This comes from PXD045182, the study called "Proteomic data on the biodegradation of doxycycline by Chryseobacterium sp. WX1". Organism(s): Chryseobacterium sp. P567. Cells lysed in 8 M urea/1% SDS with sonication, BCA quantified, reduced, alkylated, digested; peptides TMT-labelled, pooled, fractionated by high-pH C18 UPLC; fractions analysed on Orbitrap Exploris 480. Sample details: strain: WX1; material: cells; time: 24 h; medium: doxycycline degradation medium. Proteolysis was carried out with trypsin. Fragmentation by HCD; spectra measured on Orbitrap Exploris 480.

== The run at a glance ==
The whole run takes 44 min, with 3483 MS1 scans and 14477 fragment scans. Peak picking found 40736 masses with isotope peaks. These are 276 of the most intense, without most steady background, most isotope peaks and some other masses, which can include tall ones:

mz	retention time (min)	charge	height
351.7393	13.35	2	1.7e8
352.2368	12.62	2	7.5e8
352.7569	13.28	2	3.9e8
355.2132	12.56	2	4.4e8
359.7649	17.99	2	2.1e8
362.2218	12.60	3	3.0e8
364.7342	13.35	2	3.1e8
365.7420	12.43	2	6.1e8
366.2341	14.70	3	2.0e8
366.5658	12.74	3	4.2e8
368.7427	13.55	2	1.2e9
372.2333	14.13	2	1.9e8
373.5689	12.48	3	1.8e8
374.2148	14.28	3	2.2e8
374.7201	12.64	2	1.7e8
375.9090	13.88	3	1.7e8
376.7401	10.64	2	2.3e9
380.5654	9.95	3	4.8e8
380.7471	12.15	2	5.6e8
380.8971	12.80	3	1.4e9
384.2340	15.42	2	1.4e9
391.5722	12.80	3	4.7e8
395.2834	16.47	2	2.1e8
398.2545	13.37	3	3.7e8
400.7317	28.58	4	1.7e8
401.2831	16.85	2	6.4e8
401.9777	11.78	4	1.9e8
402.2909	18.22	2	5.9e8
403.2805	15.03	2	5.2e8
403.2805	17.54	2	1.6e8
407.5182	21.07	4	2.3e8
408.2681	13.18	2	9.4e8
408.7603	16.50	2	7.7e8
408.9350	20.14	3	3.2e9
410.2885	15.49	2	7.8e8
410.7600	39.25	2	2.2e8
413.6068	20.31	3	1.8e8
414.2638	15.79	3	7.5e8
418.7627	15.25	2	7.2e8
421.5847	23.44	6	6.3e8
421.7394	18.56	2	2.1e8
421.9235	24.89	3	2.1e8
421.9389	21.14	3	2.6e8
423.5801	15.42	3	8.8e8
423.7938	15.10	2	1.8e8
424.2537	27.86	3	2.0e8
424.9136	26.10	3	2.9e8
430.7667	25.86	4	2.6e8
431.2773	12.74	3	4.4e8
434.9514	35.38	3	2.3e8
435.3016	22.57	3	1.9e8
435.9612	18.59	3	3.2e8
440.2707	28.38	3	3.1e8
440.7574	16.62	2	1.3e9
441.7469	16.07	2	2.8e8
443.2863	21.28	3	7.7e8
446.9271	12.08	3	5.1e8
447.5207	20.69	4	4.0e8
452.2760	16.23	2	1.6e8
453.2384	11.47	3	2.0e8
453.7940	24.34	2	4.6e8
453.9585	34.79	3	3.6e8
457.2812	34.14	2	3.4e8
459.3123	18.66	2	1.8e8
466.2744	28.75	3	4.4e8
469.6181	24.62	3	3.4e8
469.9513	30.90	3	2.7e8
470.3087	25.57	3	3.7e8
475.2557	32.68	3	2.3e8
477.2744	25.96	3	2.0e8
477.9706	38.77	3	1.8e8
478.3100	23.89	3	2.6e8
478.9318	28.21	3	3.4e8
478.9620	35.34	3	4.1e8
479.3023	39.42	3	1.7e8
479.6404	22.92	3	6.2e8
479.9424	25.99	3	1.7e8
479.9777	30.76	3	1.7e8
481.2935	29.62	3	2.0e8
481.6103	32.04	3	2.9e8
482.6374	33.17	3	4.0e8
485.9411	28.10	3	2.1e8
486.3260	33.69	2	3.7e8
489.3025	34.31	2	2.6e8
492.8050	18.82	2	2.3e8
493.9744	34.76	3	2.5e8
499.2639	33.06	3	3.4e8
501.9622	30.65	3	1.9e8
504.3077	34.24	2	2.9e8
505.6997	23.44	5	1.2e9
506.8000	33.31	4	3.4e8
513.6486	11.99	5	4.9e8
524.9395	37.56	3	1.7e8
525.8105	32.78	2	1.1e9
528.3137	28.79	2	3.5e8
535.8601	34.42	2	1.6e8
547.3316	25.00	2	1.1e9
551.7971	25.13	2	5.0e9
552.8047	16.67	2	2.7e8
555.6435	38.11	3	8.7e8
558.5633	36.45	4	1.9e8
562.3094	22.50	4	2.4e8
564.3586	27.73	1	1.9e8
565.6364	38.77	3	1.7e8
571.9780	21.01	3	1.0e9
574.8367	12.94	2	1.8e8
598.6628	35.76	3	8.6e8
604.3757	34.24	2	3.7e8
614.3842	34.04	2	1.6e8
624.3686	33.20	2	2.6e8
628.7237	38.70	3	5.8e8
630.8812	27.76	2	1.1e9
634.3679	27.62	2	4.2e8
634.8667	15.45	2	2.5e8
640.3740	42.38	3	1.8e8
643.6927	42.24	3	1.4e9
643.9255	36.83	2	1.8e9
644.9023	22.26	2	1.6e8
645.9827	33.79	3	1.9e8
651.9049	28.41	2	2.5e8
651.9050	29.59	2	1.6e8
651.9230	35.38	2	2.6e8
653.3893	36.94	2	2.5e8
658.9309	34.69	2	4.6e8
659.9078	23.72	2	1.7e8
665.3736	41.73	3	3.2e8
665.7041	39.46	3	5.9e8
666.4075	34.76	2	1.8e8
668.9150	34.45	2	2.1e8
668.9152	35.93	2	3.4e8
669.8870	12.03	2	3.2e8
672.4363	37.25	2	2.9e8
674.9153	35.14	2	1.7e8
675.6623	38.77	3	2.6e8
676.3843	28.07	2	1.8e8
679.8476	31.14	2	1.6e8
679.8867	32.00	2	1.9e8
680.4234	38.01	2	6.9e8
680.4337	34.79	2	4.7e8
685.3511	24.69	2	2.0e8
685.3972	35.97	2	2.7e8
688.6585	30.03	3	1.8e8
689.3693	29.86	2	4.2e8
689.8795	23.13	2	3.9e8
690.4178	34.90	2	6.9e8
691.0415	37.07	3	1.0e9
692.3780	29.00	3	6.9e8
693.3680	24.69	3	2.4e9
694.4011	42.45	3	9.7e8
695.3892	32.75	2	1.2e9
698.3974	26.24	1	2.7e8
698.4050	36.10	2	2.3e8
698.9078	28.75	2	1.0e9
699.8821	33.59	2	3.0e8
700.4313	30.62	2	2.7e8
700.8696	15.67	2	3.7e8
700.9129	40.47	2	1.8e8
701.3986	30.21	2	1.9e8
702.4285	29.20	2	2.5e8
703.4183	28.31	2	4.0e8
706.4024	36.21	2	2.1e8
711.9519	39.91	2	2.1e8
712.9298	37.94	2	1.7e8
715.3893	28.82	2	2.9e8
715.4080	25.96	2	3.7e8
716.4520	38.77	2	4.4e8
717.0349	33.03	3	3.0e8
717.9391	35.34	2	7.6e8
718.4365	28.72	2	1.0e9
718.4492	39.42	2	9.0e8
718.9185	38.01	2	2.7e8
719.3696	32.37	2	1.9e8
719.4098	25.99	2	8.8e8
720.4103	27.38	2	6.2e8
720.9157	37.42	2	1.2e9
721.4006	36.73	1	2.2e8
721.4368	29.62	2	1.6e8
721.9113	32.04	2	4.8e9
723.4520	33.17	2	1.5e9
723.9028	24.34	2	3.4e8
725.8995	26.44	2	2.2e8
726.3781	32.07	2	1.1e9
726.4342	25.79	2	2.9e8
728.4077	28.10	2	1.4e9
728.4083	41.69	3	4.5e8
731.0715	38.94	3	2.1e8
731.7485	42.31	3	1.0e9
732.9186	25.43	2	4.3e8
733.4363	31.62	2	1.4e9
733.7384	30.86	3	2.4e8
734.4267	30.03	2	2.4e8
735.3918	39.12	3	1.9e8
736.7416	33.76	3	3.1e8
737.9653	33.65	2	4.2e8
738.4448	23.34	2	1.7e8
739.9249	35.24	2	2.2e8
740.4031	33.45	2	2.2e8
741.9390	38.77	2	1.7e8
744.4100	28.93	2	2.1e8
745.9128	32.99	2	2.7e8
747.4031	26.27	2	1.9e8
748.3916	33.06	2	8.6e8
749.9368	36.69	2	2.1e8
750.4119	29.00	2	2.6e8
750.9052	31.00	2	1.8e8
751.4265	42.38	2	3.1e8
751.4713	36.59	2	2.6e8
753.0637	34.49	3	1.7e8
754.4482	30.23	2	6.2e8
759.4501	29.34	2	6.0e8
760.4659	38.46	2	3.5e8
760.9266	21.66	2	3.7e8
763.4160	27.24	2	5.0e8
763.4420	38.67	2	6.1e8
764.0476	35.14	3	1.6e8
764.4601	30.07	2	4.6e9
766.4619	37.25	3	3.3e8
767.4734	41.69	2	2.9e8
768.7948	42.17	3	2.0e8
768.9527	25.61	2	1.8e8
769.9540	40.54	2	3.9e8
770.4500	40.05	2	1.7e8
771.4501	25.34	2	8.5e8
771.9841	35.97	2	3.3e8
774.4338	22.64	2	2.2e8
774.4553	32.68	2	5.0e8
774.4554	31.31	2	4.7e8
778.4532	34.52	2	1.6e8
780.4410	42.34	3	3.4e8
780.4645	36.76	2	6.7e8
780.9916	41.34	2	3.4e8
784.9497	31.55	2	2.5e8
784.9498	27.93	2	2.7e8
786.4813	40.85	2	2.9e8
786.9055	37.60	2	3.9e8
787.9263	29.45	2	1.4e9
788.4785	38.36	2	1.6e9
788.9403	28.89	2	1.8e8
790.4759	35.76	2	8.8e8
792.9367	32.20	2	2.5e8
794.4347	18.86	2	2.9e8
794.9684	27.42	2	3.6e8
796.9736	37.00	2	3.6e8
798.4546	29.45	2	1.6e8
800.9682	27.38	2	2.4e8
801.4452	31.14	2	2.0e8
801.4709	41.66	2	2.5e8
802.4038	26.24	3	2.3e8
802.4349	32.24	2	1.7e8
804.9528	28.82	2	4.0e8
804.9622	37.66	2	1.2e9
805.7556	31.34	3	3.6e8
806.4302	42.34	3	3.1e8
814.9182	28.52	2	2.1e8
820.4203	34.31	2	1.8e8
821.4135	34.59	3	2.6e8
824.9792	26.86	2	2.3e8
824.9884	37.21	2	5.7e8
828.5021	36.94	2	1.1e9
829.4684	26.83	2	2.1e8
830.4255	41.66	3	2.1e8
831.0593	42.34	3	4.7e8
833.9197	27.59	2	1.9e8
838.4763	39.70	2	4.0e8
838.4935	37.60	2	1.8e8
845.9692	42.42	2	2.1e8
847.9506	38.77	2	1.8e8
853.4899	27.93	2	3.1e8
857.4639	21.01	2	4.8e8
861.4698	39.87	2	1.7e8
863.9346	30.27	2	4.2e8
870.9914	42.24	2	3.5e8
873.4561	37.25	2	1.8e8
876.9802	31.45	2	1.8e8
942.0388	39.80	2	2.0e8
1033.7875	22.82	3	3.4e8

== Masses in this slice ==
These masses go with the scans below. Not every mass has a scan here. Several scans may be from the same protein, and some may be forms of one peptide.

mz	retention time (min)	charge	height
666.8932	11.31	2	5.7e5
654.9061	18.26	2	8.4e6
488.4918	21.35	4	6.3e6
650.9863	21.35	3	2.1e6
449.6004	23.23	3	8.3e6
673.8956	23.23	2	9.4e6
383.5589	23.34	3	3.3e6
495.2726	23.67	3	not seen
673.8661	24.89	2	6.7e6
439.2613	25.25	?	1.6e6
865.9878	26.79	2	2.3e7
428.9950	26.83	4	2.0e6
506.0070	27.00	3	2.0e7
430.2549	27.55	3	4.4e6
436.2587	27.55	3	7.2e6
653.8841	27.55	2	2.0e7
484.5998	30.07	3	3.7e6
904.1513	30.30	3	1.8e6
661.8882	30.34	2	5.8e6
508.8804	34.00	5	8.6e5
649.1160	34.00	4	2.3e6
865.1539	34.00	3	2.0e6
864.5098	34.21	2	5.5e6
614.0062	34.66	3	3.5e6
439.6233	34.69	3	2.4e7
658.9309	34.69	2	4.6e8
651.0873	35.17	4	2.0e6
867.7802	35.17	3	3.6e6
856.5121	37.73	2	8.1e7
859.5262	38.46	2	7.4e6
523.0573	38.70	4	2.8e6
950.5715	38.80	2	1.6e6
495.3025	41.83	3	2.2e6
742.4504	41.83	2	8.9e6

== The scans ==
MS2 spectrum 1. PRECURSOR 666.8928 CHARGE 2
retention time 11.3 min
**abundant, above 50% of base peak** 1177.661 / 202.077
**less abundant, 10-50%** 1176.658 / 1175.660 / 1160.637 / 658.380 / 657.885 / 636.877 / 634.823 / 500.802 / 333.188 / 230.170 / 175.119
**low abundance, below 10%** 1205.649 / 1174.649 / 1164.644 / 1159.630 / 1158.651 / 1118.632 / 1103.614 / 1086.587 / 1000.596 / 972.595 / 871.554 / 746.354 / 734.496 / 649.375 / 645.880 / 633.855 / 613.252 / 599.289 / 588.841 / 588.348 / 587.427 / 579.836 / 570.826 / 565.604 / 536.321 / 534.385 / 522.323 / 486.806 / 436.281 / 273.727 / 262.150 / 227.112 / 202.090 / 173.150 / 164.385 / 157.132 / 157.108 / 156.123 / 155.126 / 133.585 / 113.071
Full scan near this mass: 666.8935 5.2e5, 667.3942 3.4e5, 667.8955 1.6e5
Ions assigned:
175.119,y1
262.150,y2
333.188,y3
599.289,y5
746.354,y6
587.427,b1
734.496,b2
871.554,b3
1000.596,b4
500.802,b4^2
536.321,b5^2
579.836,b6^2
157.108,y1-H2O
570.826,b6-H2O^2
972.595,a4
657.885,precursor-H2O^2
658.380,precursor-NH3^2
230.170,tag ion
Top candidate: (+229.16)-K(+229.16)FHEASR (prob. 99%)
Protein: DUF2236 domain-containing protein (EU348_06405, A0A411DKE6, Chryseobacterium indologenes)

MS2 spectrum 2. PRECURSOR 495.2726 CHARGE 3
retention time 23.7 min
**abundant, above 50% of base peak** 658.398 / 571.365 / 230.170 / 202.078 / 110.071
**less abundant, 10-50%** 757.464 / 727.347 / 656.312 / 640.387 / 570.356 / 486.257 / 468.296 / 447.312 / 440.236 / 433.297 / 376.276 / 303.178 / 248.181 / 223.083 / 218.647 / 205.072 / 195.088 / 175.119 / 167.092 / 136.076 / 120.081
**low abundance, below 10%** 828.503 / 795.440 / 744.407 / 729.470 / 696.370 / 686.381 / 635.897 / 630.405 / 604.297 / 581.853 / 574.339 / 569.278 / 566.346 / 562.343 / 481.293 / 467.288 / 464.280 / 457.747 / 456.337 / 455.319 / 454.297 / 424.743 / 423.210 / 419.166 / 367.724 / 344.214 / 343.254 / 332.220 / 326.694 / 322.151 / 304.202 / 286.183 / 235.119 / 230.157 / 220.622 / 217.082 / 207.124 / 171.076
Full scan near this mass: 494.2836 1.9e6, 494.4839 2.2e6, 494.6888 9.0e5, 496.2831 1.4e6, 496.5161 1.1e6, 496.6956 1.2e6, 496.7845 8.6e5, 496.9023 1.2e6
Ions assigned:
175.119,y1
303.178,y3
440.236,y4
220.622,y4^2
569.278,y5
656.312,y6
727.347,y7
343.254,b1
456.337,b2
571.365,b3
658.398,b4
757.464,b5
828.503,b6
423.210,y4-NH3
640.387,b4-H2O
630.405,a4
729.470,a5
167.092,internal HG-CO
195.088,internal HG
217.082,internal SE
110.071,immonium H
230.170,tag ion
Top candidate: (+229.16)-ILDSVASEHGAR (prob. 99%)
Protein: ATP synthase gamma chain (atpG, A0A411DIA2, Chryseobacterium indologenes)

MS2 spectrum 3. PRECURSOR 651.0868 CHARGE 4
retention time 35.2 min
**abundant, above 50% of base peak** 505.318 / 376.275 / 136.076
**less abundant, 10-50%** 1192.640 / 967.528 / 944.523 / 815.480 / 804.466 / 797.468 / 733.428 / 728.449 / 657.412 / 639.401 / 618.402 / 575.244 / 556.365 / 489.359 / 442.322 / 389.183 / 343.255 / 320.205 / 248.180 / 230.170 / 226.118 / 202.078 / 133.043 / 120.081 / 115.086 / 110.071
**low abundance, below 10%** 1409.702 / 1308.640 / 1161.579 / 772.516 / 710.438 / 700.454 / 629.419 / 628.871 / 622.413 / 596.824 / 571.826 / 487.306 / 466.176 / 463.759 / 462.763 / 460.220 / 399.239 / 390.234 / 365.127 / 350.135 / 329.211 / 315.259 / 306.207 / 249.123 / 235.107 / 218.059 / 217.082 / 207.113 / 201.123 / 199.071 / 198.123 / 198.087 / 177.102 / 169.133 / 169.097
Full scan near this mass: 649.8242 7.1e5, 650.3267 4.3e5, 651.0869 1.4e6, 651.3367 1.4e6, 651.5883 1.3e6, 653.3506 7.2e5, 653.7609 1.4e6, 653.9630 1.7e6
Ions assigned:
376.275,y1
505.318,y2
618.402,y3
733.428,y4
804.466,y5
967.528,y6
1192.640,y8
596.824,y8^2
343.255,b1
442.322,b2
556.365,b3
657.412,b4
728.449,b5
815.480,b6
944.523,b7
1161.579,b9
1308.640,b10
1409.702,b11
487.306,y2-H2O
639.401,b4-H2O
710.438,b5-H2O
797.468,b6-H2O
315.259,a1
629.419,a4
700.454,a5
198.123,internal PQ-CO
199.071,internal SE-H2O
207.113,internal YA-CO
217.082,internal SE
218.059,internal C(+57.02)G
226.118,internal PQ
235.107,internal YA
249.123,internal FT
350.135,internal YAD
365.127,internal C(+57.02)GF
389.183,internal PQY
460.220,internal PQYA
466.176,internal C(+57.02)GFT
575.244,internal PQYAD
120.081,immonium F
133.043,immonium C(cam)
136.076,immonium Y
230.170,tag ion
Top candidate: (+229.16)-IVNTASEC(+57.02)GFTPQYADLEK(+229.16) (prob. 99%)
Protein: Glutathione peroxidase (EG352_04020, A0A2P1DVY3, Chryseobacterium indologenes)

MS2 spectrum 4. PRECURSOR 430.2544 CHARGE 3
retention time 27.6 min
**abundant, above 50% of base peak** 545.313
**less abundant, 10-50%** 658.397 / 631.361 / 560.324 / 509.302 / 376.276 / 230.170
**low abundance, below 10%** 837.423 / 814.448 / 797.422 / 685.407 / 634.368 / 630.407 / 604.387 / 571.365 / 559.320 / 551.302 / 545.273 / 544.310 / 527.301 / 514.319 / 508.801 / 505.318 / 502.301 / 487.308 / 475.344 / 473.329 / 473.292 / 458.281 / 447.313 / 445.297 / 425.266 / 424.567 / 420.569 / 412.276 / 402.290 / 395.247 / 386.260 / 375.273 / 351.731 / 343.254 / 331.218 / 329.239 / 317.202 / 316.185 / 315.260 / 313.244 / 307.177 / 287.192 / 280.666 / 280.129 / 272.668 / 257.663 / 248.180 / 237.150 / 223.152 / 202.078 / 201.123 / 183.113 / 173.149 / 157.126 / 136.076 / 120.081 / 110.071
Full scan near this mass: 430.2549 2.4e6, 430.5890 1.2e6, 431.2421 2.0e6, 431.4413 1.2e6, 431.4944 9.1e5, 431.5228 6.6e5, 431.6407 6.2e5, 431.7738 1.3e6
Ions assigned:
376.276,y1
445.297,y2
223.152,y2^2
560.324,y3
280.666,y3^2
631.361,y4
316.185,y4^2
343.254,b1
545.313,b3
658.397,b4
307.177,y4-H2O^2
412.276,b2-H2O
527.301,b3-H2O
315.260,a1
402.290,a2
230.170,tag ion
Top candidate: (+229.16)-LSDIADS(-18.01)K(+229.16) (prob. 80%); alternatively (+229.16)-LSDIAD(-18.01)SK(+229.16) (prob. 10%)
Protein: HD domain-containing protein (EU348_14130, A0A411DPH6, Chryseobacterium indologenes)

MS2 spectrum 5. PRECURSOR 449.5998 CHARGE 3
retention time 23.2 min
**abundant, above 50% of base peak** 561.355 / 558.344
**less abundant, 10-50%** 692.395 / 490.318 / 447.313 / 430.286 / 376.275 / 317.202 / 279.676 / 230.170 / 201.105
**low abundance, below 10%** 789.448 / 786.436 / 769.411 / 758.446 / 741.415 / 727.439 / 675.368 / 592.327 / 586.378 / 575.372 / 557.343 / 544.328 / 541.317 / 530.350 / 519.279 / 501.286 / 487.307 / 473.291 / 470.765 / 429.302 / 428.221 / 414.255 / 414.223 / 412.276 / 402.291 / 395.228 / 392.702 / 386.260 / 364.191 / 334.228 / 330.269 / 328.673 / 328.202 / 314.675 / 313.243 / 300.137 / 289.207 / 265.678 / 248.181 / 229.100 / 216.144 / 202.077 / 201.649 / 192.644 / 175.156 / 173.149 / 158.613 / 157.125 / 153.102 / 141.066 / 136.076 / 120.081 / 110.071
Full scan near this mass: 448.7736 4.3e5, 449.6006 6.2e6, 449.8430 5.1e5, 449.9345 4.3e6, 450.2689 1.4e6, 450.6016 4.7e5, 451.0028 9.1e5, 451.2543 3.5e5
Ions assigned:
376.275,y1
490.318,y2
561.355,y3
692.395,y4
789.448,y5
395.228,y5^2
317.202,b1
430.286,b2
558.344,b3
786.436,b5
473.291,y2-NH3
544.328,y3-NH3
675.368,y4-NH3
412.276,b2-H2O
541.317,b3-NH3
769.411,b5-NH3
289.207,a1
402.291,a2
530.350,a3
758.446,a5
201.105,internal PM-CO
229.100,internal PM
300.137,internal PMA
230.170,tag ion
Top candidate: (+229.16)-SIQPMANK(+229.16) (prob. 99%)
Protein: T9SS type A sorting domain-containing protein (EU348_15750, A0A411DQD8, Chryseobacterium indologenes)

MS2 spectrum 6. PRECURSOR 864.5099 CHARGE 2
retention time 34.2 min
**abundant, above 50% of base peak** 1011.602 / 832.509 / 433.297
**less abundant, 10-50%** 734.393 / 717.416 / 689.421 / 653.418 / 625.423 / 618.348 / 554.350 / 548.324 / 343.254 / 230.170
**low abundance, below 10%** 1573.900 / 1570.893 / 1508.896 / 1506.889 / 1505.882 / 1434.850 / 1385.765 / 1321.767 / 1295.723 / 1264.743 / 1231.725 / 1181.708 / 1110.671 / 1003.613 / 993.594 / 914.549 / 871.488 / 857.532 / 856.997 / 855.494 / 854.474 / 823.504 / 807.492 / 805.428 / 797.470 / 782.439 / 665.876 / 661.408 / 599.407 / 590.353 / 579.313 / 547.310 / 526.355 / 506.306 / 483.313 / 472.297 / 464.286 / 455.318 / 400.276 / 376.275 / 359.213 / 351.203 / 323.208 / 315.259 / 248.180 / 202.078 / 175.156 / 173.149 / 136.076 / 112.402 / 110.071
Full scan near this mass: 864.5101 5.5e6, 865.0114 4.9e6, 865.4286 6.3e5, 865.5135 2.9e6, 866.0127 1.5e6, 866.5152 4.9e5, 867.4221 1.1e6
Ions assigned:
376.275,y1
433.297,y2
548.324,y3
661.408,y4
857.532,y6
914.549,y7
1011.602,y8
506.306,y8^2
1110.671,y9
1181.708,y10
1385.765,y12
343.254,b1
400.276,b2
547.310,b3
618.348,b4
717.416,b5
871.488,b7
1295.723,b11
993.594,y8-H2O
1264.743,y11-CH4SO
1321.767,y12-CH4SO
483.313,b3-CH4SO
554.350,b4-CH4SO
653.418,b5-CH4SO
807.492,b7-CH4SO
1003.613,b9-CH4SO
1231.725,b11-CH4SO
315.259,a1
590.353,a4
689.421,a5
832.509,precursor-CH4SO^2
351.203,internal VPGP
464.286,internal PGPVL
579.313,internal PGPVLD
230.170,tag ion
Top candidate: (+229.16)-LGM(+15.99)AVPGPVLDGK(+229.16) (prob. 99%)
Protein: Glucokinase (EU348_16205, A0A411DQJ4, Chryseobacterium indologenes)

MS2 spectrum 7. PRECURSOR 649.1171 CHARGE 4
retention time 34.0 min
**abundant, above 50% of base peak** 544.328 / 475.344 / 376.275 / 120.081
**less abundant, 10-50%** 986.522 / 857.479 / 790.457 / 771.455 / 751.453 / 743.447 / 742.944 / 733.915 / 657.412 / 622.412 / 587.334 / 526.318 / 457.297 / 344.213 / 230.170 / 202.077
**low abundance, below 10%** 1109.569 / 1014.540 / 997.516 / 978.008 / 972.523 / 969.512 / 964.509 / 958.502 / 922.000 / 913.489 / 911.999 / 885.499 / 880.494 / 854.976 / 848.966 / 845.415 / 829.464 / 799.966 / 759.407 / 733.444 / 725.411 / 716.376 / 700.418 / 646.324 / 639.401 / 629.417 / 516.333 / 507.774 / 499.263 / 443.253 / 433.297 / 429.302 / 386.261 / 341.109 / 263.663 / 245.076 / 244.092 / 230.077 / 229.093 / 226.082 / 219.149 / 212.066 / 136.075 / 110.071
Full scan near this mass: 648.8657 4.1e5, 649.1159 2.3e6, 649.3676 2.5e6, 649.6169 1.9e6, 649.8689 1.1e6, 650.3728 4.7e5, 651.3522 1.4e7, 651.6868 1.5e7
Ions assigned:
376.275,y1
475.344,y2
622.412,y3
751.453,y4
880.494,y5
1109.569,y7
733.915,y8^2
790.457,y9^2
854.976,y10^2
911.999,y11^2
344.213,b1
457.297,b2
544.328,b3
657.412,b4
771.455,b5
885.499,b6
1014.540,b7
742.944,b9^2
799.966,b10^2
857.479,b11^2
922.000,b12^2
986.522,b13^2
733.444,y4-H2O
526.318,b3-H2O
639.401,b4-H2O
997.516,b7-NH3
848.966,b11-NH3^2
913.489,b12-NH3^2
978.008,b13-NH3^2
429.302,a2
516.333,a3
629.417,a4
226.082,internal NE-H2O
229.093,internal NN
230.077,internal ND
244.092,internal NE
245.076,internal DE
587.334,internal K(+229.16)ND
700.418,internal LK(+229.16)ND
716.376,internal K(+229.16)NDE
120.081,immonium F
230.170,tag ion
743.447,b9^2 isotope
Top candidate: (+229.16)-NISINNELK(+229.16)NDEEFVK(+229.16) (prob. 99%)
Protein: Bifunctional NAD pyrophosphatase/5'-nucleotidase (EG352_19585, A0AAD1DWF5, Chryseobacterium indologenes)

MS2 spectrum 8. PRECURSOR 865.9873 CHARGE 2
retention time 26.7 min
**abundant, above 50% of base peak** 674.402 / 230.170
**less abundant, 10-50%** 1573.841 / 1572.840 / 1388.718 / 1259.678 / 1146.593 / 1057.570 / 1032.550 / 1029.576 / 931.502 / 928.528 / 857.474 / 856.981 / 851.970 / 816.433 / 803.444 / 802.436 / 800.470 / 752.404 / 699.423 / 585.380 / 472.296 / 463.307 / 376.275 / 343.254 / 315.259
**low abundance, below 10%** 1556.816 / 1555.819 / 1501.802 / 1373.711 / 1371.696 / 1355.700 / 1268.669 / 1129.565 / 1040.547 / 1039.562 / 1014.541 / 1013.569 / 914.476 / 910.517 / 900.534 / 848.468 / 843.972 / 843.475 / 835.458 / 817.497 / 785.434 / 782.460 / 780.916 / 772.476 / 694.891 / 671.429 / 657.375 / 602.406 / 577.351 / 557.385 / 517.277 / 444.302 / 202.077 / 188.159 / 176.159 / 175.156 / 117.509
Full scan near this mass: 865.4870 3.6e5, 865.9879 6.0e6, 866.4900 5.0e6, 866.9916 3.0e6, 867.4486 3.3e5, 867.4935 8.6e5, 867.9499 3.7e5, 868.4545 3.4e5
Ions assigned:
376.275,y1
463.307,y2
577.351,y3
674.402,y4
803.444,y5
931.502,y6
1032.550,y7
1146.593,y8
1259.678,y9
1388.718,y10
343.254,b1
472.296,b2
585.380,b3
699.423,b4
800.470,b5
928.528,b6
1057.570,b7
1268.669,b9
1355.700,b10
657.375,y4-NH3
785.434,y5-H2O
914.476,y6-NH3
1014.541,y7-H2O
1129.565,y8-NH3
1371.696,y10-NH3
782.460,b5-H2O
910.517,b6-H2O
1039.562,b7-H2O
1040.547,b7-NH3
315.259,a1
444.302,a2
557.385,a3
671.429,a4
772.476,a5
900.534,a6
1029.576,a7
856.981,precursor-H2O^2
857.474,precursor-NH3^2
230.170,tag ion
Top candidate: (+229.16)-LELNTQEPNSK(+229.16) (prob. 99%)
Protein: Prevent-host-death protein (EG352_05540, A0A1Z3W199, Chryseobacterium indologenes)

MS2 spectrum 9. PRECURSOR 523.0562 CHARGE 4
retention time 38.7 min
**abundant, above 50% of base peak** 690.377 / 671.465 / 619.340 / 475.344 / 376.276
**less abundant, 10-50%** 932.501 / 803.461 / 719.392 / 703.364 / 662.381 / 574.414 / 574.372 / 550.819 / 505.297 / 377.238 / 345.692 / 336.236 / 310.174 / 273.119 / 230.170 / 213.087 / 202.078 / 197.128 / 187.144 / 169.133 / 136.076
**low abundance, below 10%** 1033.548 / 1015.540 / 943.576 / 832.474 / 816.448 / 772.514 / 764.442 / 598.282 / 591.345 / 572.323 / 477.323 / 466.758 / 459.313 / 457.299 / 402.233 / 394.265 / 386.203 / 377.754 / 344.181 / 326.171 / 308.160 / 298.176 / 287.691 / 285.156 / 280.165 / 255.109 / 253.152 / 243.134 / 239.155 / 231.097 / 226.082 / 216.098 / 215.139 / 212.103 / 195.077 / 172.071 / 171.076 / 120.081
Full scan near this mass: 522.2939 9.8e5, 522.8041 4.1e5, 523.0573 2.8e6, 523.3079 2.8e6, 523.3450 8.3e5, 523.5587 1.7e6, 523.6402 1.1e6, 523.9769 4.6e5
Ions assigned:
376.276,y1
475.344,y2
574.414,y3
671.465,y4
336.236,y4^2
772.514,y5
943.576,y7
377.238,b1
505.297,b2
619.340,b3
690.377,b4
803.461,b5
932.501,b6
1033.548,b7
377.754,y5-H2O^2
1015.540,b7-H2O
591.345,a3
662.381,a4
169.133,internal PV-CO
172.071,internal GN
187.144,internal TI-CO
197.128,internal PV
213.087,internal ET-H2O
215.139,internal TI
216.098,internal NT
231.097,internal ET
243.134,internal LE
255.109,internal GNT-H2O
273.119,internal GNT
280.165,internal TPV-H2O
285.156,internal IGN
298.176,internal TPV
326.171,internal LET-H2O
344.181,internal LET
386.203,internal TIGN
120.081,immonium F
230.170,tag ion
Top candidate: (+229.16)-FQNALETIGNTPVVK(+229.16) (prob. 99%)
Protein: Cysteine synthase (cysK, A0A411DL67, Chryseobacterium indologenes)

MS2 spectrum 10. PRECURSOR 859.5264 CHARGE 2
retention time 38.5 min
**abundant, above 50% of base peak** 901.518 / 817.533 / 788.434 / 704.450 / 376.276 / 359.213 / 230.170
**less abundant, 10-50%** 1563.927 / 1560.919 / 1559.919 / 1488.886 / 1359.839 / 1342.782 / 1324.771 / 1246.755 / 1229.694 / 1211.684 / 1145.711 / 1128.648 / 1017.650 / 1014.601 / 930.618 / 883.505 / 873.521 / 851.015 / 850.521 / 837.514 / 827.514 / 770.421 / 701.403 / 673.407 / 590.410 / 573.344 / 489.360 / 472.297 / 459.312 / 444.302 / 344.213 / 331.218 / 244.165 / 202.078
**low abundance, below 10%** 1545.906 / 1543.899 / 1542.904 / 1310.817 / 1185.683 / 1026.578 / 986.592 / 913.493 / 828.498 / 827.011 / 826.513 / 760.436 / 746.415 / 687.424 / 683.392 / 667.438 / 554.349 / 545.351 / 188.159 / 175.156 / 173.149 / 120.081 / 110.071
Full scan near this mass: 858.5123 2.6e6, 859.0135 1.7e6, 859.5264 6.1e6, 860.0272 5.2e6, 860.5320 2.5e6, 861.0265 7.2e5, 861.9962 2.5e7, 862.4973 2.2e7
Ions assigned:
376.276,y1
489.360,y2
590.410,y3
704.450,y4
817.533,y5
930.618,y6
1017.650,y7
1145.711,y8
1246.755,y9
1359.839,y10
359.213,b1
472.297,b2
573.344,b3
701.403,b4
788.434,b5
901.518,b6
1014.601,b7
1128.648,b8
1229.694,b9
1342.782,b10
687.424,y4-NH3
683.392,b4-H2O
770.421,b5-H2O
883.505,b6-H2O
1211.684,b9-H2O
1324.771,b10-H2O
331.218,a1
444.302,a2
545.351,a3
673.407,a4
760.436,a5
873.521,a6
850.521,precursor-H2O^2
851.015,precursor-NH3^2
230.170,tag ion
Top candidate: (+229.16)-ELTQSIINTIK(+229.16) (prob. 99%)
Protein: Murein L,D-transpeptidase catalytic domain family protein (EU348_17905, A0A411DRE7, Chryseobacterium indologenes)

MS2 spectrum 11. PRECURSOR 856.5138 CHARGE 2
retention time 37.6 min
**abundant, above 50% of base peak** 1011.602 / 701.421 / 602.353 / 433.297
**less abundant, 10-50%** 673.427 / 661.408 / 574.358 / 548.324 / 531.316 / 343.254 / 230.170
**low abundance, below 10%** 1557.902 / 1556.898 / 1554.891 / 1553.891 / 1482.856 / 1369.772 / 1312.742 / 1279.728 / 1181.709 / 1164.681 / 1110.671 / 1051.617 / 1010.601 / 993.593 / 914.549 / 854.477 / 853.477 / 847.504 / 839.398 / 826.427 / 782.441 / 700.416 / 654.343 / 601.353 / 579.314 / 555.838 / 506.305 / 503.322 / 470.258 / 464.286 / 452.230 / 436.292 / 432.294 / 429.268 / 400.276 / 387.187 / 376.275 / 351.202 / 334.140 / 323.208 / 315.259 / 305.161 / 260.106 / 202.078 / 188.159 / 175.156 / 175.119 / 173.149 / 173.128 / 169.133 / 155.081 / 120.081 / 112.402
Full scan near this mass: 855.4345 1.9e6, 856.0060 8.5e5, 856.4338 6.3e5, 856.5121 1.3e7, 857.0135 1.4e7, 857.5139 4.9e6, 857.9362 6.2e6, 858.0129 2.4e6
Relative to scan 6, this peptide measures about 15.99 Da lighter. The peaks in common include that scan's y2, y3, y4, y7, y8, y8^2, y9 and y10. Moved by the same mass: scan 6's b3 to 531.316, b4 to 602.353, b5 to 701.421, b11 to 1279.728, y12 to 1369.772.
Ions assigned:
376.275,y1
433.297,y2
548.324,y3
661.408,y4
429.268,y6^2
914.549,y7
1011.602,y8
506.305,y8^2
1110.671,y9
555.838,y9^2
1181.709,y10
1312.742,y11
1369.772,y12
343.254,b1
400.276,b2
531.316,b3
602.353,b4
701.421,b5
1051.617,b9
1279.728,b11
993.593,y8-H2O
315.259,a1
503.322,a3
574.358,a4
673.427,a5
847.504,precursor-H2O^2
155.081,internal PG
260.106,internal GMA
351.202,internal VPGP
464.286,internal PGPVL
579.314,internal PGPVLD
230.170,tag ion
Top candidate: (+229.16)-LGMAVPGPVLDGK(+229.16) (prob. 99%)
Protein: Glucokinase (EU348_16205, A0A411DQJ4, Chryseobacterium indologenes)

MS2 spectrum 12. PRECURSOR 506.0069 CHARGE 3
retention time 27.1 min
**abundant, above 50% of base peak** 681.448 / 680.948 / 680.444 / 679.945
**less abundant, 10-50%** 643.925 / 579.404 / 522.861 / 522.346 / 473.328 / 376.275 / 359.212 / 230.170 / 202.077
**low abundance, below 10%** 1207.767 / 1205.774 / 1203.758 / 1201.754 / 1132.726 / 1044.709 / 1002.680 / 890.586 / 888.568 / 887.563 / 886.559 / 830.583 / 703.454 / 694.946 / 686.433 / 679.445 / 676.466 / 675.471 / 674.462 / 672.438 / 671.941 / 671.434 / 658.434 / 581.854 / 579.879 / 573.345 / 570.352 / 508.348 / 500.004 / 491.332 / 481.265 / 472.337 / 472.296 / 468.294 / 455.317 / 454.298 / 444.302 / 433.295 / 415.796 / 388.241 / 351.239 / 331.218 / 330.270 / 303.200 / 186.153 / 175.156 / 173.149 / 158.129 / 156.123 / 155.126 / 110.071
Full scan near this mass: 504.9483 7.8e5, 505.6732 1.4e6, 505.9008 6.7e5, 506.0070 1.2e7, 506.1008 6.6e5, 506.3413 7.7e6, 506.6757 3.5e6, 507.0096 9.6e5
Ions assigned:
376.275,y1
473.328,y2
830.583,y3
415.796,y3^2
472.337,y4^2
1044.709,y5
522.861,y5^2
579.404,y6^2
359.212,b1
472.296,b2
573.345,b3
686.433,b4
522.346,b5^2
455.317,y2-H2O
331.218,a1
444.302,a2
658.434,a4
500.004,precursor-H2O^3
230.170,tag ion
Top candidate: (+229.16)-EITIK(+229.16)PK(+229.16) (prob. 99%)
Protein: Carboxypeptidase-like regulatory domain-containing protein (EU348_06510, A0A411DKG3, Chryseobacterium indologenes)

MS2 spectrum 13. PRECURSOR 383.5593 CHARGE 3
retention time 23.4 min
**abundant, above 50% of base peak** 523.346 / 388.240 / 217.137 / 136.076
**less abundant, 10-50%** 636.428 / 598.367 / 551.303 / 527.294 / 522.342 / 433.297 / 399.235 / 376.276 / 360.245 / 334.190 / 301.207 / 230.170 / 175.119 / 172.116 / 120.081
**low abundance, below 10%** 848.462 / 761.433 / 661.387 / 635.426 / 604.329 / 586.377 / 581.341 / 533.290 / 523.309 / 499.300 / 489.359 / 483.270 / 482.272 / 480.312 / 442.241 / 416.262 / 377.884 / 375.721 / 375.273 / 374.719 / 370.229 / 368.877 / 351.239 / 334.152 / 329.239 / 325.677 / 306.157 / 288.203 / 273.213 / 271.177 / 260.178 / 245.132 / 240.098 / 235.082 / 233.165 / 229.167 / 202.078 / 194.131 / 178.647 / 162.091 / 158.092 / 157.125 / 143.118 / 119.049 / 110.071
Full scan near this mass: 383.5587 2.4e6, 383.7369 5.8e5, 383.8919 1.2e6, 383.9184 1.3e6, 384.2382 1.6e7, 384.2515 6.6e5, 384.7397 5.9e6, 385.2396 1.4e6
Ions assigned:
175.119,y1
288.203,y2
416.262,y3
499.300,y4
598.367,y5
761.433,y6
848.462,y7
301.207,b1
388.240,b2
551.303,b3
158.092,y1-NH3
271.177,y2-NH3
399.235,y3-NH3
482.272,y4-NH3
581.341,y5-NH3
370.229,b2-H2O
533.290,b3-H2O
273.213,a1
360.245,a2
523.309,a3
377.884,precursor-NH3^3
136.076,immonium Y
230.170,tag ion
Top candidate: (+229.16)-ASYVT(-18.01)QLR (prob. 90%)
Protein: DUF4270 family protein (EU348_14990, A0A411DQ15, Chryseobacterium indologenes)

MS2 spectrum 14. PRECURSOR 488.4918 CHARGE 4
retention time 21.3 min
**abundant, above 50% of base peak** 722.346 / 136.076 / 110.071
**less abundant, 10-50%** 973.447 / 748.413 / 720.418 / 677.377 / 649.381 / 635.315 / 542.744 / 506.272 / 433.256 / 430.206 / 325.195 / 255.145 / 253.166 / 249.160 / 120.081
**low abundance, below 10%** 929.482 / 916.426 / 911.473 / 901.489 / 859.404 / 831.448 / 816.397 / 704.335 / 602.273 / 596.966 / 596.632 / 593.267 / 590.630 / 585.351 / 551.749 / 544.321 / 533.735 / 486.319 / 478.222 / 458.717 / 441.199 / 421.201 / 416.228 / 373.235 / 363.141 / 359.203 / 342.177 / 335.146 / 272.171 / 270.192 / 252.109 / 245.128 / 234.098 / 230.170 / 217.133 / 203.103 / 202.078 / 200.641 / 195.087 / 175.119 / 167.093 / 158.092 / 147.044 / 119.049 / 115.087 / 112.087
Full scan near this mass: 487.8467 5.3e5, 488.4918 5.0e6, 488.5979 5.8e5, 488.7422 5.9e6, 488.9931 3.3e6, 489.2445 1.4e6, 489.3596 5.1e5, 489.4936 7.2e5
Ions assigned:
175.119,y1
272.171,y2
359.203,y3
506.272,y4
635.315,y5
722.346,y6
859.404,y7
430.206,y7^2
916.426,y8
458.717,y8^2
973.447,y9
551.749,y10^2
602.273,y11^2
596.632,y16^3
433.256,b3
217.133,b3^2
677.377,b5
748.413,b6
158.092,y1-NH3
255.145,y2-NH3
342.177,y3-NH3
245.128,y4-NH3^2
704.335,y6-H2O
421.201,y7-H2O^2
478.222,y9-H2O^2
542.744,y10-H2O^2
593.267,y11-H2O^2
416.228,b3-NH3
831.448,b7-H2O
249.160,a2
649.381,a5
720.418,a6
167.093,internal GH-CO
195.087,internal GH
252.109,internal GGH
270.192,internal LR
110.071,immonium H
112.087,immonium R-NH3
120.081,immonium F
136.076,immonium Y
596.966,y16^3 isotope
Top candidate: YLRPFATEGGHSEFSPR (prob. 99%)
Protein: Glucokinase (EU348_16205, A0A411DQJ4, Chryseobacterium indologenes)

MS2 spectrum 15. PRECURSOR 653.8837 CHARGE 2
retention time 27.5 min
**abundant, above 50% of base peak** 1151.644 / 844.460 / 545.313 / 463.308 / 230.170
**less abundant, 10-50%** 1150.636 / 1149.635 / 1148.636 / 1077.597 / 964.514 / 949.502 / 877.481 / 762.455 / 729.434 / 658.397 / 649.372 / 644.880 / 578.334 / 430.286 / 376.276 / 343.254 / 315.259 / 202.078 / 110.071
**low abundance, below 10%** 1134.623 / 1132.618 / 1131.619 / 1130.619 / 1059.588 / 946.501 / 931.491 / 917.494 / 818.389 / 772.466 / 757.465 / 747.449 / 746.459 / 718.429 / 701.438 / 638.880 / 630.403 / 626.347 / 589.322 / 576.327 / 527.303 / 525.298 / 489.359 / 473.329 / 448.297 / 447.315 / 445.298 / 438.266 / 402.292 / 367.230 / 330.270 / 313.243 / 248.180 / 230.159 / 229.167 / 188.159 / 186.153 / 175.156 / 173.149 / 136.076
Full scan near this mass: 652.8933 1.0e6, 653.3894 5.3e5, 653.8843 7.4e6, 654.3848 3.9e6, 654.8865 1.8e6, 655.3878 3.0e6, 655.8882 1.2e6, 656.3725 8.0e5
Ions assigned:
376.276,y1
463.308,y2
578.334,y3
649.372,y4
762.455,y5
877.481,y6
964.514,y7
343.254,b1
430.286,b2
545.313,b3
658.397,b4
729.434,b5
844.460,b6
931.491,b7
445.298,y2-H2O
946.501,y7-H2O
527.303,b3-H2O
315.259,a1
402.292,a2
630.403,a4
701.438,a5
644.880,precursor-H2O^2
230.170,tag ion
Top candidate: (+229.16)-LSDIADSK(+229.16) (prob. 99%)
Protein: HD domain-containing protein (EU348_14130, A0A411DPH6, Chryseobacterium indologenes)

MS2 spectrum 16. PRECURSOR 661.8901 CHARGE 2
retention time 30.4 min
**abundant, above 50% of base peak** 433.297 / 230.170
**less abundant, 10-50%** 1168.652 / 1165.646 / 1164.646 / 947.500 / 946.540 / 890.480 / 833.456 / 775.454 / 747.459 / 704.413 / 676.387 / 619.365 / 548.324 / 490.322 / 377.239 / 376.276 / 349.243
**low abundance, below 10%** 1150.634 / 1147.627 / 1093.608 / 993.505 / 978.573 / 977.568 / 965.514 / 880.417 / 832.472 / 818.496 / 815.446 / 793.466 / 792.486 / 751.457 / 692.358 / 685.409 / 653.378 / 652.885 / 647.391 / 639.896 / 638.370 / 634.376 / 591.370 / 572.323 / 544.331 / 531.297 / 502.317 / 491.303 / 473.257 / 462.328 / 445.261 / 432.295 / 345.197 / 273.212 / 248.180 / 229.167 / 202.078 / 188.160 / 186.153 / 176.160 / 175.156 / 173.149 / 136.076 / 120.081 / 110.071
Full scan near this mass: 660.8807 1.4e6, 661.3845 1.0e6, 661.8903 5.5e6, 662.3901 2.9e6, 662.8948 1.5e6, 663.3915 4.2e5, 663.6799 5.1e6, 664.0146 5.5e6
Ions assigned:
376.276,y1
491.303,y2
638.370,y3
751.457,y4
978.573,y6
345.197,b1
473.257,b2
572.323,b3
685.409,b4
832.472,b5
947.500,b6
815.446,b5-NH3
445.261,a2
544.331,a3
652.885,precursor-H2O^2
653.378,precursor-NH3^2
120.081,immonium F
230.170,tag ion
Top candidate: (+229.16)-DQVIFDK(+229.16) (prob. 80%)
Protein: Deoxyribodipyrimidine photo-lyase (EU348_21770, A0A411DTI7, Chryseobacterium indologenes), if the peptide is right

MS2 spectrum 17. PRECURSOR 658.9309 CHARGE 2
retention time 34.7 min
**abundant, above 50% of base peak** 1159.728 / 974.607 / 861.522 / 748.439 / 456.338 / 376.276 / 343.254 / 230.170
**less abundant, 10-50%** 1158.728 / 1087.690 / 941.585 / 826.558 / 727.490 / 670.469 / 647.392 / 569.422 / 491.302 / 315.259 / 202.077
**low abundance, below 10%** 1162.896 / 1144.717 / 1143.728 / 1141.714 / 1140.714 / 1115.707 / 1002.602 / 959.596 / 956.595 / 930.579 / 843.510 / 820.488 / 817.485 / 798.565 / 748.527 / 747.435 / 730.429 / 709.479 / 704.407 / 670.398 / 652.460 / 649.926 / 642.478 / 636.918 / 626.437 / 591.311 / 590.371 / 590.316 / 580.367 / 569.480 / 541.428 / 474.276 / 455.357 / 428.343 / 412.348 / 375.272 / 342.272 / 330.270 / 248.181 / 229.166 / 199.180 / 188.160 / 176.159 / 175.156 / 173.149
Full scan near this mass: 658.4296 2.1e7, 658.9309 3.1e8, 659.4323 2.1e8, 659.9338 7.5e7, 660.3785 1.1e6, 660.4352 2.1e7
Ions assigned:
376.276,y1
491.302,y2
590.371,y3
647.392,y4
748.439,y5
861.522,y6
974.607,y7
343.254,b1
456.338,b2
569.422,b3
670.469,b4
727.490,b5
826.558,b6
941.585,b7
474.276,y2-NH3
730.429,y5-H2O
843.510,y6-H2O
956.595,y7-H2O
652.460,b4-H2O
709.479,b5-H2O
315.259,a1
428.343,a2
541.428,a3
642.478,a4
798.565,a6
649.926,precursor-H2O^2
230.170,tag ion
Top candidate: (+229.16)-IILTGVDK(+229.16) (prob. 99%)
Protein: DUF4270 family protein (EU348_14990, A0A411DQ15, Chryseobacterium indologenes)

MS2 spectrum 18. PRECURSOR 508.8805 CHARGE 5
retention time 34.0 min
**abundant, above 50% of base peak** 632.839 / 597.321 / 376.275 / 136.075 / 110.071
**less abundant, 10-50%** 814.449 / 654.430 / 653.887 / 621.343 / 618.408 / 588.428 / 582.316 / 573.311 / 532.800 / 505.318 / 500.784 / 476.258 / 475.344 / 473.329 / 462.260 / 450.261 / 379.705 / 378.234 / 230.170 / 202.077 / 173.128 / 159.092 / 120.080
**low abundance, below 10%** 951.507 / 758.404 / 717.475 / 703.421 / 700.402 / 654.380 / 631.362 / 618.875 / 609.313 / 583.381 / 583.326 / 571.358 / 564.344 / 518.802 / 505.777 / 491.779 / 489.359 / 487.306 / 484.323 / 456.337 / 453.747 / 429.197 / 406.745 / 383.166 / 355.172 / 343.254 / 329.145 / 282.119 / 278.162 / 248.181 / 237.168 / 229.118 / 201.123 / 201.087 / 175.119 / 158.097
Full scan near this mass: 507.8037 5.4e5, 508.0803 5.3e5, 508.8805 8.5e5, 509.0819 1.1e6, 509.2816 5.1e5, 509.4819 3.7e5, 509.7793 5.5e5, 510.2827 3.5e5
Ions assigned:
376.275,y1
505.318,y2
378.234,y4^2
406.745,y5^2
450.261,y6^2
500.784,y7^2
582.316,y8^2
343.254,b1
456.337,b2
700.402,b4
814.449,b5
951.507,b6
476.258,b6^2
532.800,b7^2
597.321,b8^2
632.839,b9^2
487.306,y2-H2O
491.779,y7-H2O^2
573.311,y8-H2O^2
201.087,internal EA
282.119,internal SGH
383.166,internal TSGH
110.071,immonium H
136.075,immonium Y
230.170,tag ion
Top candidate: (+229.16)-LLEDNHLEAIYTSGHLEK(+229.16) (prob. 99%)
Protein: Glucokinase (EU348_16205, A0A411DQJ4, Chryseobacterium indologenes)

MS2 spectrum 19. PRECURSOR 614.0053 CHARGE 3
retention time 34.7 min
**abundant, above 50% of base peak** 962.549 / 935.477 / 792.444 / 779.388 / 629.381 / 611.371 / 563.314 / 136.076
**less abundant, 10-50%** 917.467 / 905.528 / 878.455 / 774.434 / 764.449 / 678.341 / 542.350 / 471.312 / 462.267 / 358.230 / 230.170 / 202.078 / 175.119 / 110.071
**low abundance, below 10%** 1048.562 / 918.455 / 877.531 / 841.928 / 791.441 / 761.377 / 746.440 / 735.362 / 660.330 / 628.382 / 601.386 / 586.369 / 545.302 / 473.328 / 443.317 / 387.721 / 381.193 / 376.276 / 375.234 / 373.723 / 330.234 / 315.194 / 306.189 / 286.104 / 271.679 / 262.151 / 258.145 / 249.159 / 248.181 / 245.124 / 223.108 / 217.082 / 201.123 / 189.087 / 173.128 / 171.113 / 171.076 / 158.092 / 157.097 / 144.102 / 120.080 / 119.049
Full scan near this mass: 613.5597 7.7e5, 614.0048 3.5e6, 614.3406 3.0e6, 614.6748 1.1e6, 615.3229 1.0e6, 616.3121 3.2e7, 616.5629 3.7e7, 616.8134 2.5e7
Ions assigned:
175.119,y1
262.151,y2
375.234,y3
462.267,y4
563.314,y5
678.341,y6
779.388,y7
878.455,y8
935.477,y9
1048.562,y10
358.230,b1
471.312,b2
542.350,b3
629.381,b4
792.444,b5
905.528,b6
962.549,b7
158.092,y1-NH3
245.124,y2-NH3
545.302,y5-H2O
660.330,y6-H2O
761.377,y7-H2O
381.193,y7-H2O^2
917.467,y9-H2O
918.455,y9-NH3
611.371,b4-H2O
774.434,b5-H2O
330.234,a1
443.317,a2
601.386,a4
764.449,a5
877.531,a6
157.097,internal GV
171.076,internal TS-H2O
171.113,internal LG
173.128,internal VT-CO
189.087,internal TS
201.123,internal VT
217.082,internal TD
258.145,internal GVT
136.076,immonium Y
230.170,tag ion
Top candidate: (+229.16)-QIASYLGVTDTSLSR (prob. 99%)
Protein: Crp/Fnr family transcriptional regulator (EU348_09740, A0A411DM57, Chryseobacterium indologenes)

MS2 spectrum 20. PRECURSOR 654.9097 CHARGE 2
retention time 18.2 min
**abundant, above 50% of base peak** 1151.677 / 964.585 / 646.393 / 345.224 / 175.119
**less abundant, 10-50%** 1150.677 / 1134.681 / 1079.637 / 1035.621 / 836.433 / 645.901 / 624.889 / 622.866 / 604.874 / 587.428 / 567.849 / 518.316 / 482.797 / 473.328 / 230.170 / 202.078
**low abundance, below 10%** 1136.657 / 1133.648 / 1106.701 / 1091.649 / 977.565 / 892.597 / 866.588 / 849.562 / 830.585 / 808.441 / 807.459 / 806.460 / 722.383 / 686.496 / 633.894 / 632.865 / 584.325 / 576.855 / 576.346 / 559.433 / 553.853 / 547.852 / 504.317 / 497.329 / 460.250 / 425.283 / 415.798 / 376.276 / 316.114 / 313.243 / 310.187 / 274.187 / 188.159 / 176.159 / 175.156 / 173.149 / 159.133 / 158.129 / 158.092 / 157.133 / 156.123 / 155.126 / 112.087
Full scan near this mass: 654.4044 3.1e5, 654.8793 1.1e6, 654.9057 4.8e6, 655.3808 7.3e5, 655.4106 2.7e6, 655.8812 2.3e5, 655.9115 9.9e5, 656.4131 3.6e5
Ions assigned:
175.119,y1
274.187,y2
345.224,y3
460.250,y4
722.383,y6
587.428,b1
686.496,b2
849.562,b3
964.585,b4
482.797,b4^2
1035.621,b5
518.316,b5^2
567.849,b6^2
158.092,y1-NH3
559.433,a1
645.901,precursor-H2O^2
646.393,precursor-NH3^2
112.087,immonium R-NH3
230.170,tag ion
Top candidate: (+229.16)-K(+229.16)VYDAVR (prob. 90%)
Protein: ATP synthase gamma chain (atpG, A0A411DIA2, Chryseobacterium indologenes)

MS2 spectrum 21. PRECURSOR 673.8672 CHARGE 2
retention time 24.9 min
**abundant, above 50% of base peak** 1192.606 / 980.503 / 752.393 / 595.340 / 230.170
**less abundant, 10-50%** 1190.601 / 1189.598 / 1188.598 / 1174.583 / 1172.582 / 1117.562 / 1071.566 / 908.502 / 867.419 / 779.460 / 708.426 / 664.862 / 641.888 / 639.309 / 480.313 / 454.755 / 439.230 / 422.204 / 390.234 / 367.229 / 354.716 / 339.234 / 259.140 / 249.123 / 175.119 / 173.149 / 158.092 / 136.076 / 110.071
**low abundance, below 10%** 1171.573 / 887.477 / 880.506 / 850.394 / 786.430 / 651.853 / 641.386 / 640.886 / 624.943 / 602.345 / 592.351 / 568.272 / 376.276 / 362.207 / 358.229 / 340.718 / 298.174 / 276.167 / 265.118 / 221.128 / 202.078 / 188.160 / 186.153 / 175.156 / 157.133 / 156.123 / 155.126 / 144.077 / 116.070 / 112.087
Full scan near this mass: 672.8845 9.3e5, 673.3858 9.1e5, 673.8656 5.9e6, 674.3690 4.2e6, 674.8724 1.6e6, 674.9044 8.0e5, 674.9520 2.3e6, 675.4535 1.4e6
Ions assigned:
175.119,y1
276.167,y2
439.230,y3
568.272,y4
639.309,y5
752.393,y6
867.419,y7
980.503,y8
367.229,b1
480.313,b2
595.340,b3
708.426,b4
354.716,b4^2
779.460,b5
390.234,b5^2
908.502,b6
454.755,b6^2
1071.566,b7
158.092,y1-NH3
259.140,y2-NH3
422.204,y3-NH3
850.394,y7-NH3
339.234,a1
880.506,a6
664.862,precursor-H2O^2
265.118,internal YT
110.071,immonium H
112.087,immonium R-NH3
136.076,immonium Y
230.170,tag ion
Top candidate: (+229.16)-HLDIAEYTR (prob. 99%)
Protein: Glucokinase (EU348_16205, A0A411DQJ4, Chryseobacterium indologenes)

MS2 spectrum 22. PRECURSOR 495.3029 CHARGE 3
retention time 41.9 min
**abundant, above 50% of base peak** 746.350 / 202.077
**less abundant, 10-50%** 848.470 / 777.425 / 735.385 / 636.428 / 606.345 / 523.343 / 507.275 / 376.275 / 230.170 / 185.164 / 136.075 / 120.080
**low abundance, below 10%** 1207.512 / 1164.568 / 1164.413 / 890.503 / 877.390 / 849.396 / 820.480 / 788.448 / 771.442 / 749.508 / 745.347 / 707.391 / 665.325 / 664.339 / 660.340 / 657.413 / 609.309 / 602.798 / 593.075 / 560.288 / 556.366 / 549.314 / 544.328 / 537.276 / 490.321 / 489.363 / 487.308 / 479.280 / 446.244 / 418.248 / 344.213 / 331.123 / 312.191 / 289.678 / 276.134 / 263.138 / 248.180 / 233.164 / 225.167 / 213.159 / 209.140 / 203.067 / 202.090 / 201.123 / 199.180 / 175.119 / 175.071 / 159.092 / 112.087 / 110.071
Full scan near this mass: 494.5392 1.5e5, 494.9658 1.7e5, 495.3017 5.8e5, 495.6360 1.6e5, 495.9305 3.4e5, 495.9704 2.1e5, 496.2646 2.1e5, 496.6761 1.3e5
Ions assigned:
376.275,y1
523.343,y2
636.428,y3
749.508,y4
344.213,b1
507.275,b2
606.345,b3
735.385,b4
848.470,b5
479.280,a2
707.391,a4
820.480,a5
263.138,internal YV
120.080,immonium F
136.075,immonium Y
230.170,tag ion
Top candidate: (+229.16)-NYVEILFK(+229.16) (prob. 98%)
Protein: HD domain-containing protein (EU348_14130, A0A411DPH6, Chryseobacterium indologenes)

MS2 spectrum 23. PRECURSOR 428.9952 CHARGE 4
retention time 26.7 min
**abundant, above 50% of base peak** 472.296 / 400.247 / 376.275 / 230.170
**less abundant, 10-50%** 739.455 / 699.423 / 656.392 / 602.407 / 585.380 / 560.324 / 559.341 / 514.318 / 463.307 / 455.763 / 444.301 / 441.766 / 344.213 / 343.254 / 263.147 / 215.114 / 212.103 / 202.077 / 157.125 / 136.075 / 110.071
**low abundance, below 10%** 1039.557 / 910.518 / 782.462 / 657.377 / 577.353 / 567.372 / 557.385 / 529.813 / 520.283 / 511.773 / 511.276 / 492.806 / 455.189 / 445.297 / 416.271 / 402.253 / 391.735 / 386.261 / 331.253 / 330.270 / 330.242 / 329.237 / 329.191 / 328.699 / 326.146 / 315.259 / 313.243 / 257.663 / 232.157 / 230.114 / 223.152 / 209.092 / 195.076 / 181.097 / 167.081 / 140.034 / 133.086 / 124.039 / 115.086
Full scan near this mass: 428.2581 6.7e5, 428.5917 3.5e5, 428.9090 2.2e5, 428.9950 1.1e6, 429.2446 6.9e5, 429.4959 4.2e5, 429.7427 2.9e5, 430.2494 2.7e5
Against scan 8, the neutral mass is about 18.01 Da lighter. Shared peaks include that scan's b1, b2, b3, b4, y1, y2 and y3. Moved by the same mass: scan 8's b5 to 782.462, b6 to 910.518, b7 to 1039.557.
Ions assigned:
376.275,y1
463.307,y2
232.157,y2^2
577.353,y3
343.254,b1
472.296,b2
585.380,b3
699.423,b4
782.462,b5
910.518,b6
1039.557,b7
445.297,y2-H2O
223.152,y2-H2O^2
559.341,y3-H2O
560.324,y3-NH3
656.392,y4-H2O
657.377,y4-NH3
328.699,y4-H2O^2
329.191,y4-NH3^2
567.372,b3-H2O
315.259,a1
444.301,a2
557.385,a3
212.103,internal T(-18.01)Q
326.146,internal NT(-18.01)Q
455.189,internal NT(-18.01)QE
230.170,tag ion
Top candidate: (+229.16)-LELNT(-18.01)QEPNSK(+229.16) (prob. 90%)
Protein: Prevent-host-death protein (EG352_05540, A0A1Z3W199, Chryseobacterium indologenes)

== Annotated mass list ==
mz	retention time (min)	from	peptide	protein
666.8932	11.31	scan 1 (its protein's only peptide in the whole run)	(+229.16)-K(+229.16)FHEASR	DUF2236 domain-containing protein (A0A411DKE6) (rests on one peptide)
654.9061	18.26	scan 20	(+229.16)-K(+229.16)VYDAVR	atpG
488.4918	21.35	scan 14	YLRPFATEGGHSEFSPR	Glucokinase (A0A411DQJ4)
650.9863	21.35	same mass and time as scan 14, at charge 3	YLRPFATEGGHSEFSPR	Glucokinase (A0A411DQJ4)
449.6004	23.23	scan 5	(+229.16)-SIQPMANK(+229.16)	T9SS type A sorting domain-containing protein (A0A411DQD8)
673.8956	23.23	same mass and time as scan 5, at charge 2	(+229.16)-SIQPMANK(+229.16)	T9SS type A sorting domain-containing protein (A0A411DQD8)
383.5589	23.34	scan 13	(+229.16)-ASYVT(-18.01)QLR	DUF4270 family protein (A0A411DQ15)
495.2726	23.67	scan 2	(+229.16)-ILDSVASEHGAR	atpG
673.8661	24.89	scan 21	(+229.16)-HLDIAEYTR	Glucokinase (A0A411DQJ4)
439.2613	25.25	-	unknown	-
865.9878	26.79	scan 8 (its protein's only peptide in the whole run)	(+229.16)-LELNTQEPNSK(+229.16)	Prevent-host-death protein (A0A1Z3W199) (rests on one peptide)
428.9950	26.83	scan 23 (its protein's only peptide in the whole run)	(+229.16)-LELNT(-18.01)QEPNSK(+229.16)	Prevent-host-death protein (A0A1Z3W199) (rests on one peptide)
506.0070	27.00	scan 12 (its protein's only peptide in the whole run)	(+229.16)-EITIK(+229.16)PK(+229.16)	Carboxypeptidase-like regulatory domain-containing protein (A0A411DKG3) (rests on one peptide)
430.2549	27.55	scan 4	(+229.16)-LSDIADS(-18.01)K(+229.16) (site uncertain)	HD domain-containing protein (A0A411DPH6)
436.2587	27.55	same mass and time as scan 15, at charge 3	(+229.16)-LSDIADSK(+229.16)	HD domain-containing protein (A0A411DPH6)
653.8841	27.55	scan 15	(+229.16)-LSDIADSK(+229.16)	HD domain-containing protein (A0A411DPH6)
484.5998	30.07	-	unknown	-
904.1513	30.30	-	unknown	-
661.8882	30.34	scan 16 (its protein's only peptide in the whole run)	(+229.16)-DQVIFDK(+229.16) (uncertain)	Deoxyribodipyrimidine photo-lyase (A0A411DTI7), if the peptide is right (rests on one peptide)
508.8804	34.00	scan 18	(+229.16)-LLEDNHLEAIYTSGHLEK(+229.16)	Glucokinase (A0A411DQJ4)
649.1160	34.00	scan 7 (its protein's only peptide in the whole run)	(+229.16)-NISINNELK(+229.16)NDEEFVK(+229.16)	Bifunctional NAD pyrophosphatase/5'-nucleotidase (A0AAD1DWF5) (rests on one peptide)
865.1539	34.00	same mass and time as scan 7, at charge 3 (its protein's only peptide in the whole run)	(+229.16)-NISINNELK(+229.16)NDEEFVK(+229.16)	Bifunctional NAD pyrophosphatase/5'-nucleotidase (A0AAD1DWF5) (rests on one peptide)
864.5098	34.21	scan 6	(+229.16)-LGM(+15.99)AVPGPVLDGK(+229.16)	Glucokinase (A0A411DQJ4)
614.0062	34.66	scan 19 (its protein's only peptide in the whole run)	(+229.16)-QIASYLGVTDTSLSR	Crp/Fnr family transcriptional regulator (A0A411DM57) (rests on one peptide)
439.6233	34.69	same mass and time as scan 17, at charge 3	(+229.16)-IILTGVDK(+229.16)	DUF4270 family protein (A0A411DQ15)
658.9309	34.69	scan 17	(+229.16)-IILTGVDK(+229.16)	DUF4270 family protein (A0A411DQ15)
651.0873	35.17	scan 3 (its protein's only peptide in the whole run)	(+229.16)-IVNTASEC(+57.02)GFTPQYADLEK(+229.16)	Glutathione peroxidase (A0A2P1DVY3) (rests on one peptide)
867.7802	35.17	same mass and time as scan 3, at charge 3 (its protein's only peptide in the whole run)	(+229.16)-IVNTASEC(+57.02)GFTPQYADLEK(+229.16)	Glutathione peroxidase (A0A2P1DVY3) (rests on one peptide)
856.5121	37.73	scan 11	(+229.16)-LGMAVPGPVLDGK(+229.16)	Glucokinase (A0A411DQJ4)
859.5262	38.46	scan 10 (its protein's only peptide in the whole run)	(+229.16)-ELTQSIINTIK(+229.16)	Murein L,D-transpeptidase catalytic domain family protein (A0A411DRE7) (rests on one peptide)
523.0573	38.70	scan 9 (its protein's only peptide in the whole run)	(+229.16)-FQNALETIGNTPVVK(+229.16)	cysK (rests on one peptide)
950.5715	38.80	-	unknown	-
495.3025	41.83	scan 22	(+229.16)-NYVEILFK(+229.16)	HD domain-containing protein (A0A411DPH6)
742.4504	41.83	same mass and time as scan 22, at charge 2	(+229.16)-NYVEILFK(+229.16)	HD domain-containing protein (A0A411DPH6)

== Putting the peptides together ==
- Scans 2 and 20: 2 peptides of ATP synthase gamma chain (atpG, A0A411DIA2, Chryseobacterium indologenes). These scans cover residues 120-126 and 229-240 of its 287 residues.
- Scans 4, 15 and 22: 2 peptides of HD domain-containing protein (EU348_14130, A0A411DPH6, Chryseobacterium indologenes). These scans cover residues 9-16 and 235-242 of its 391 residues.
- Scans 6, 11, 14, 18 and 21: 4 peptides of Glucokinase (EU348_16205, A0A411DQJ4, Chryseobacterium indologenes). These scans cover residues 81-93, 102-110, 132-149 and 172-188 of its 349 residues.
- Scans 13 and 17: 2 peptides of DUF4270 family protein (EU348_14990, A0A411DQ15, Chryseobacterium indologenes). These scans cover residues 98-105 and 524-531 of its 549 residues.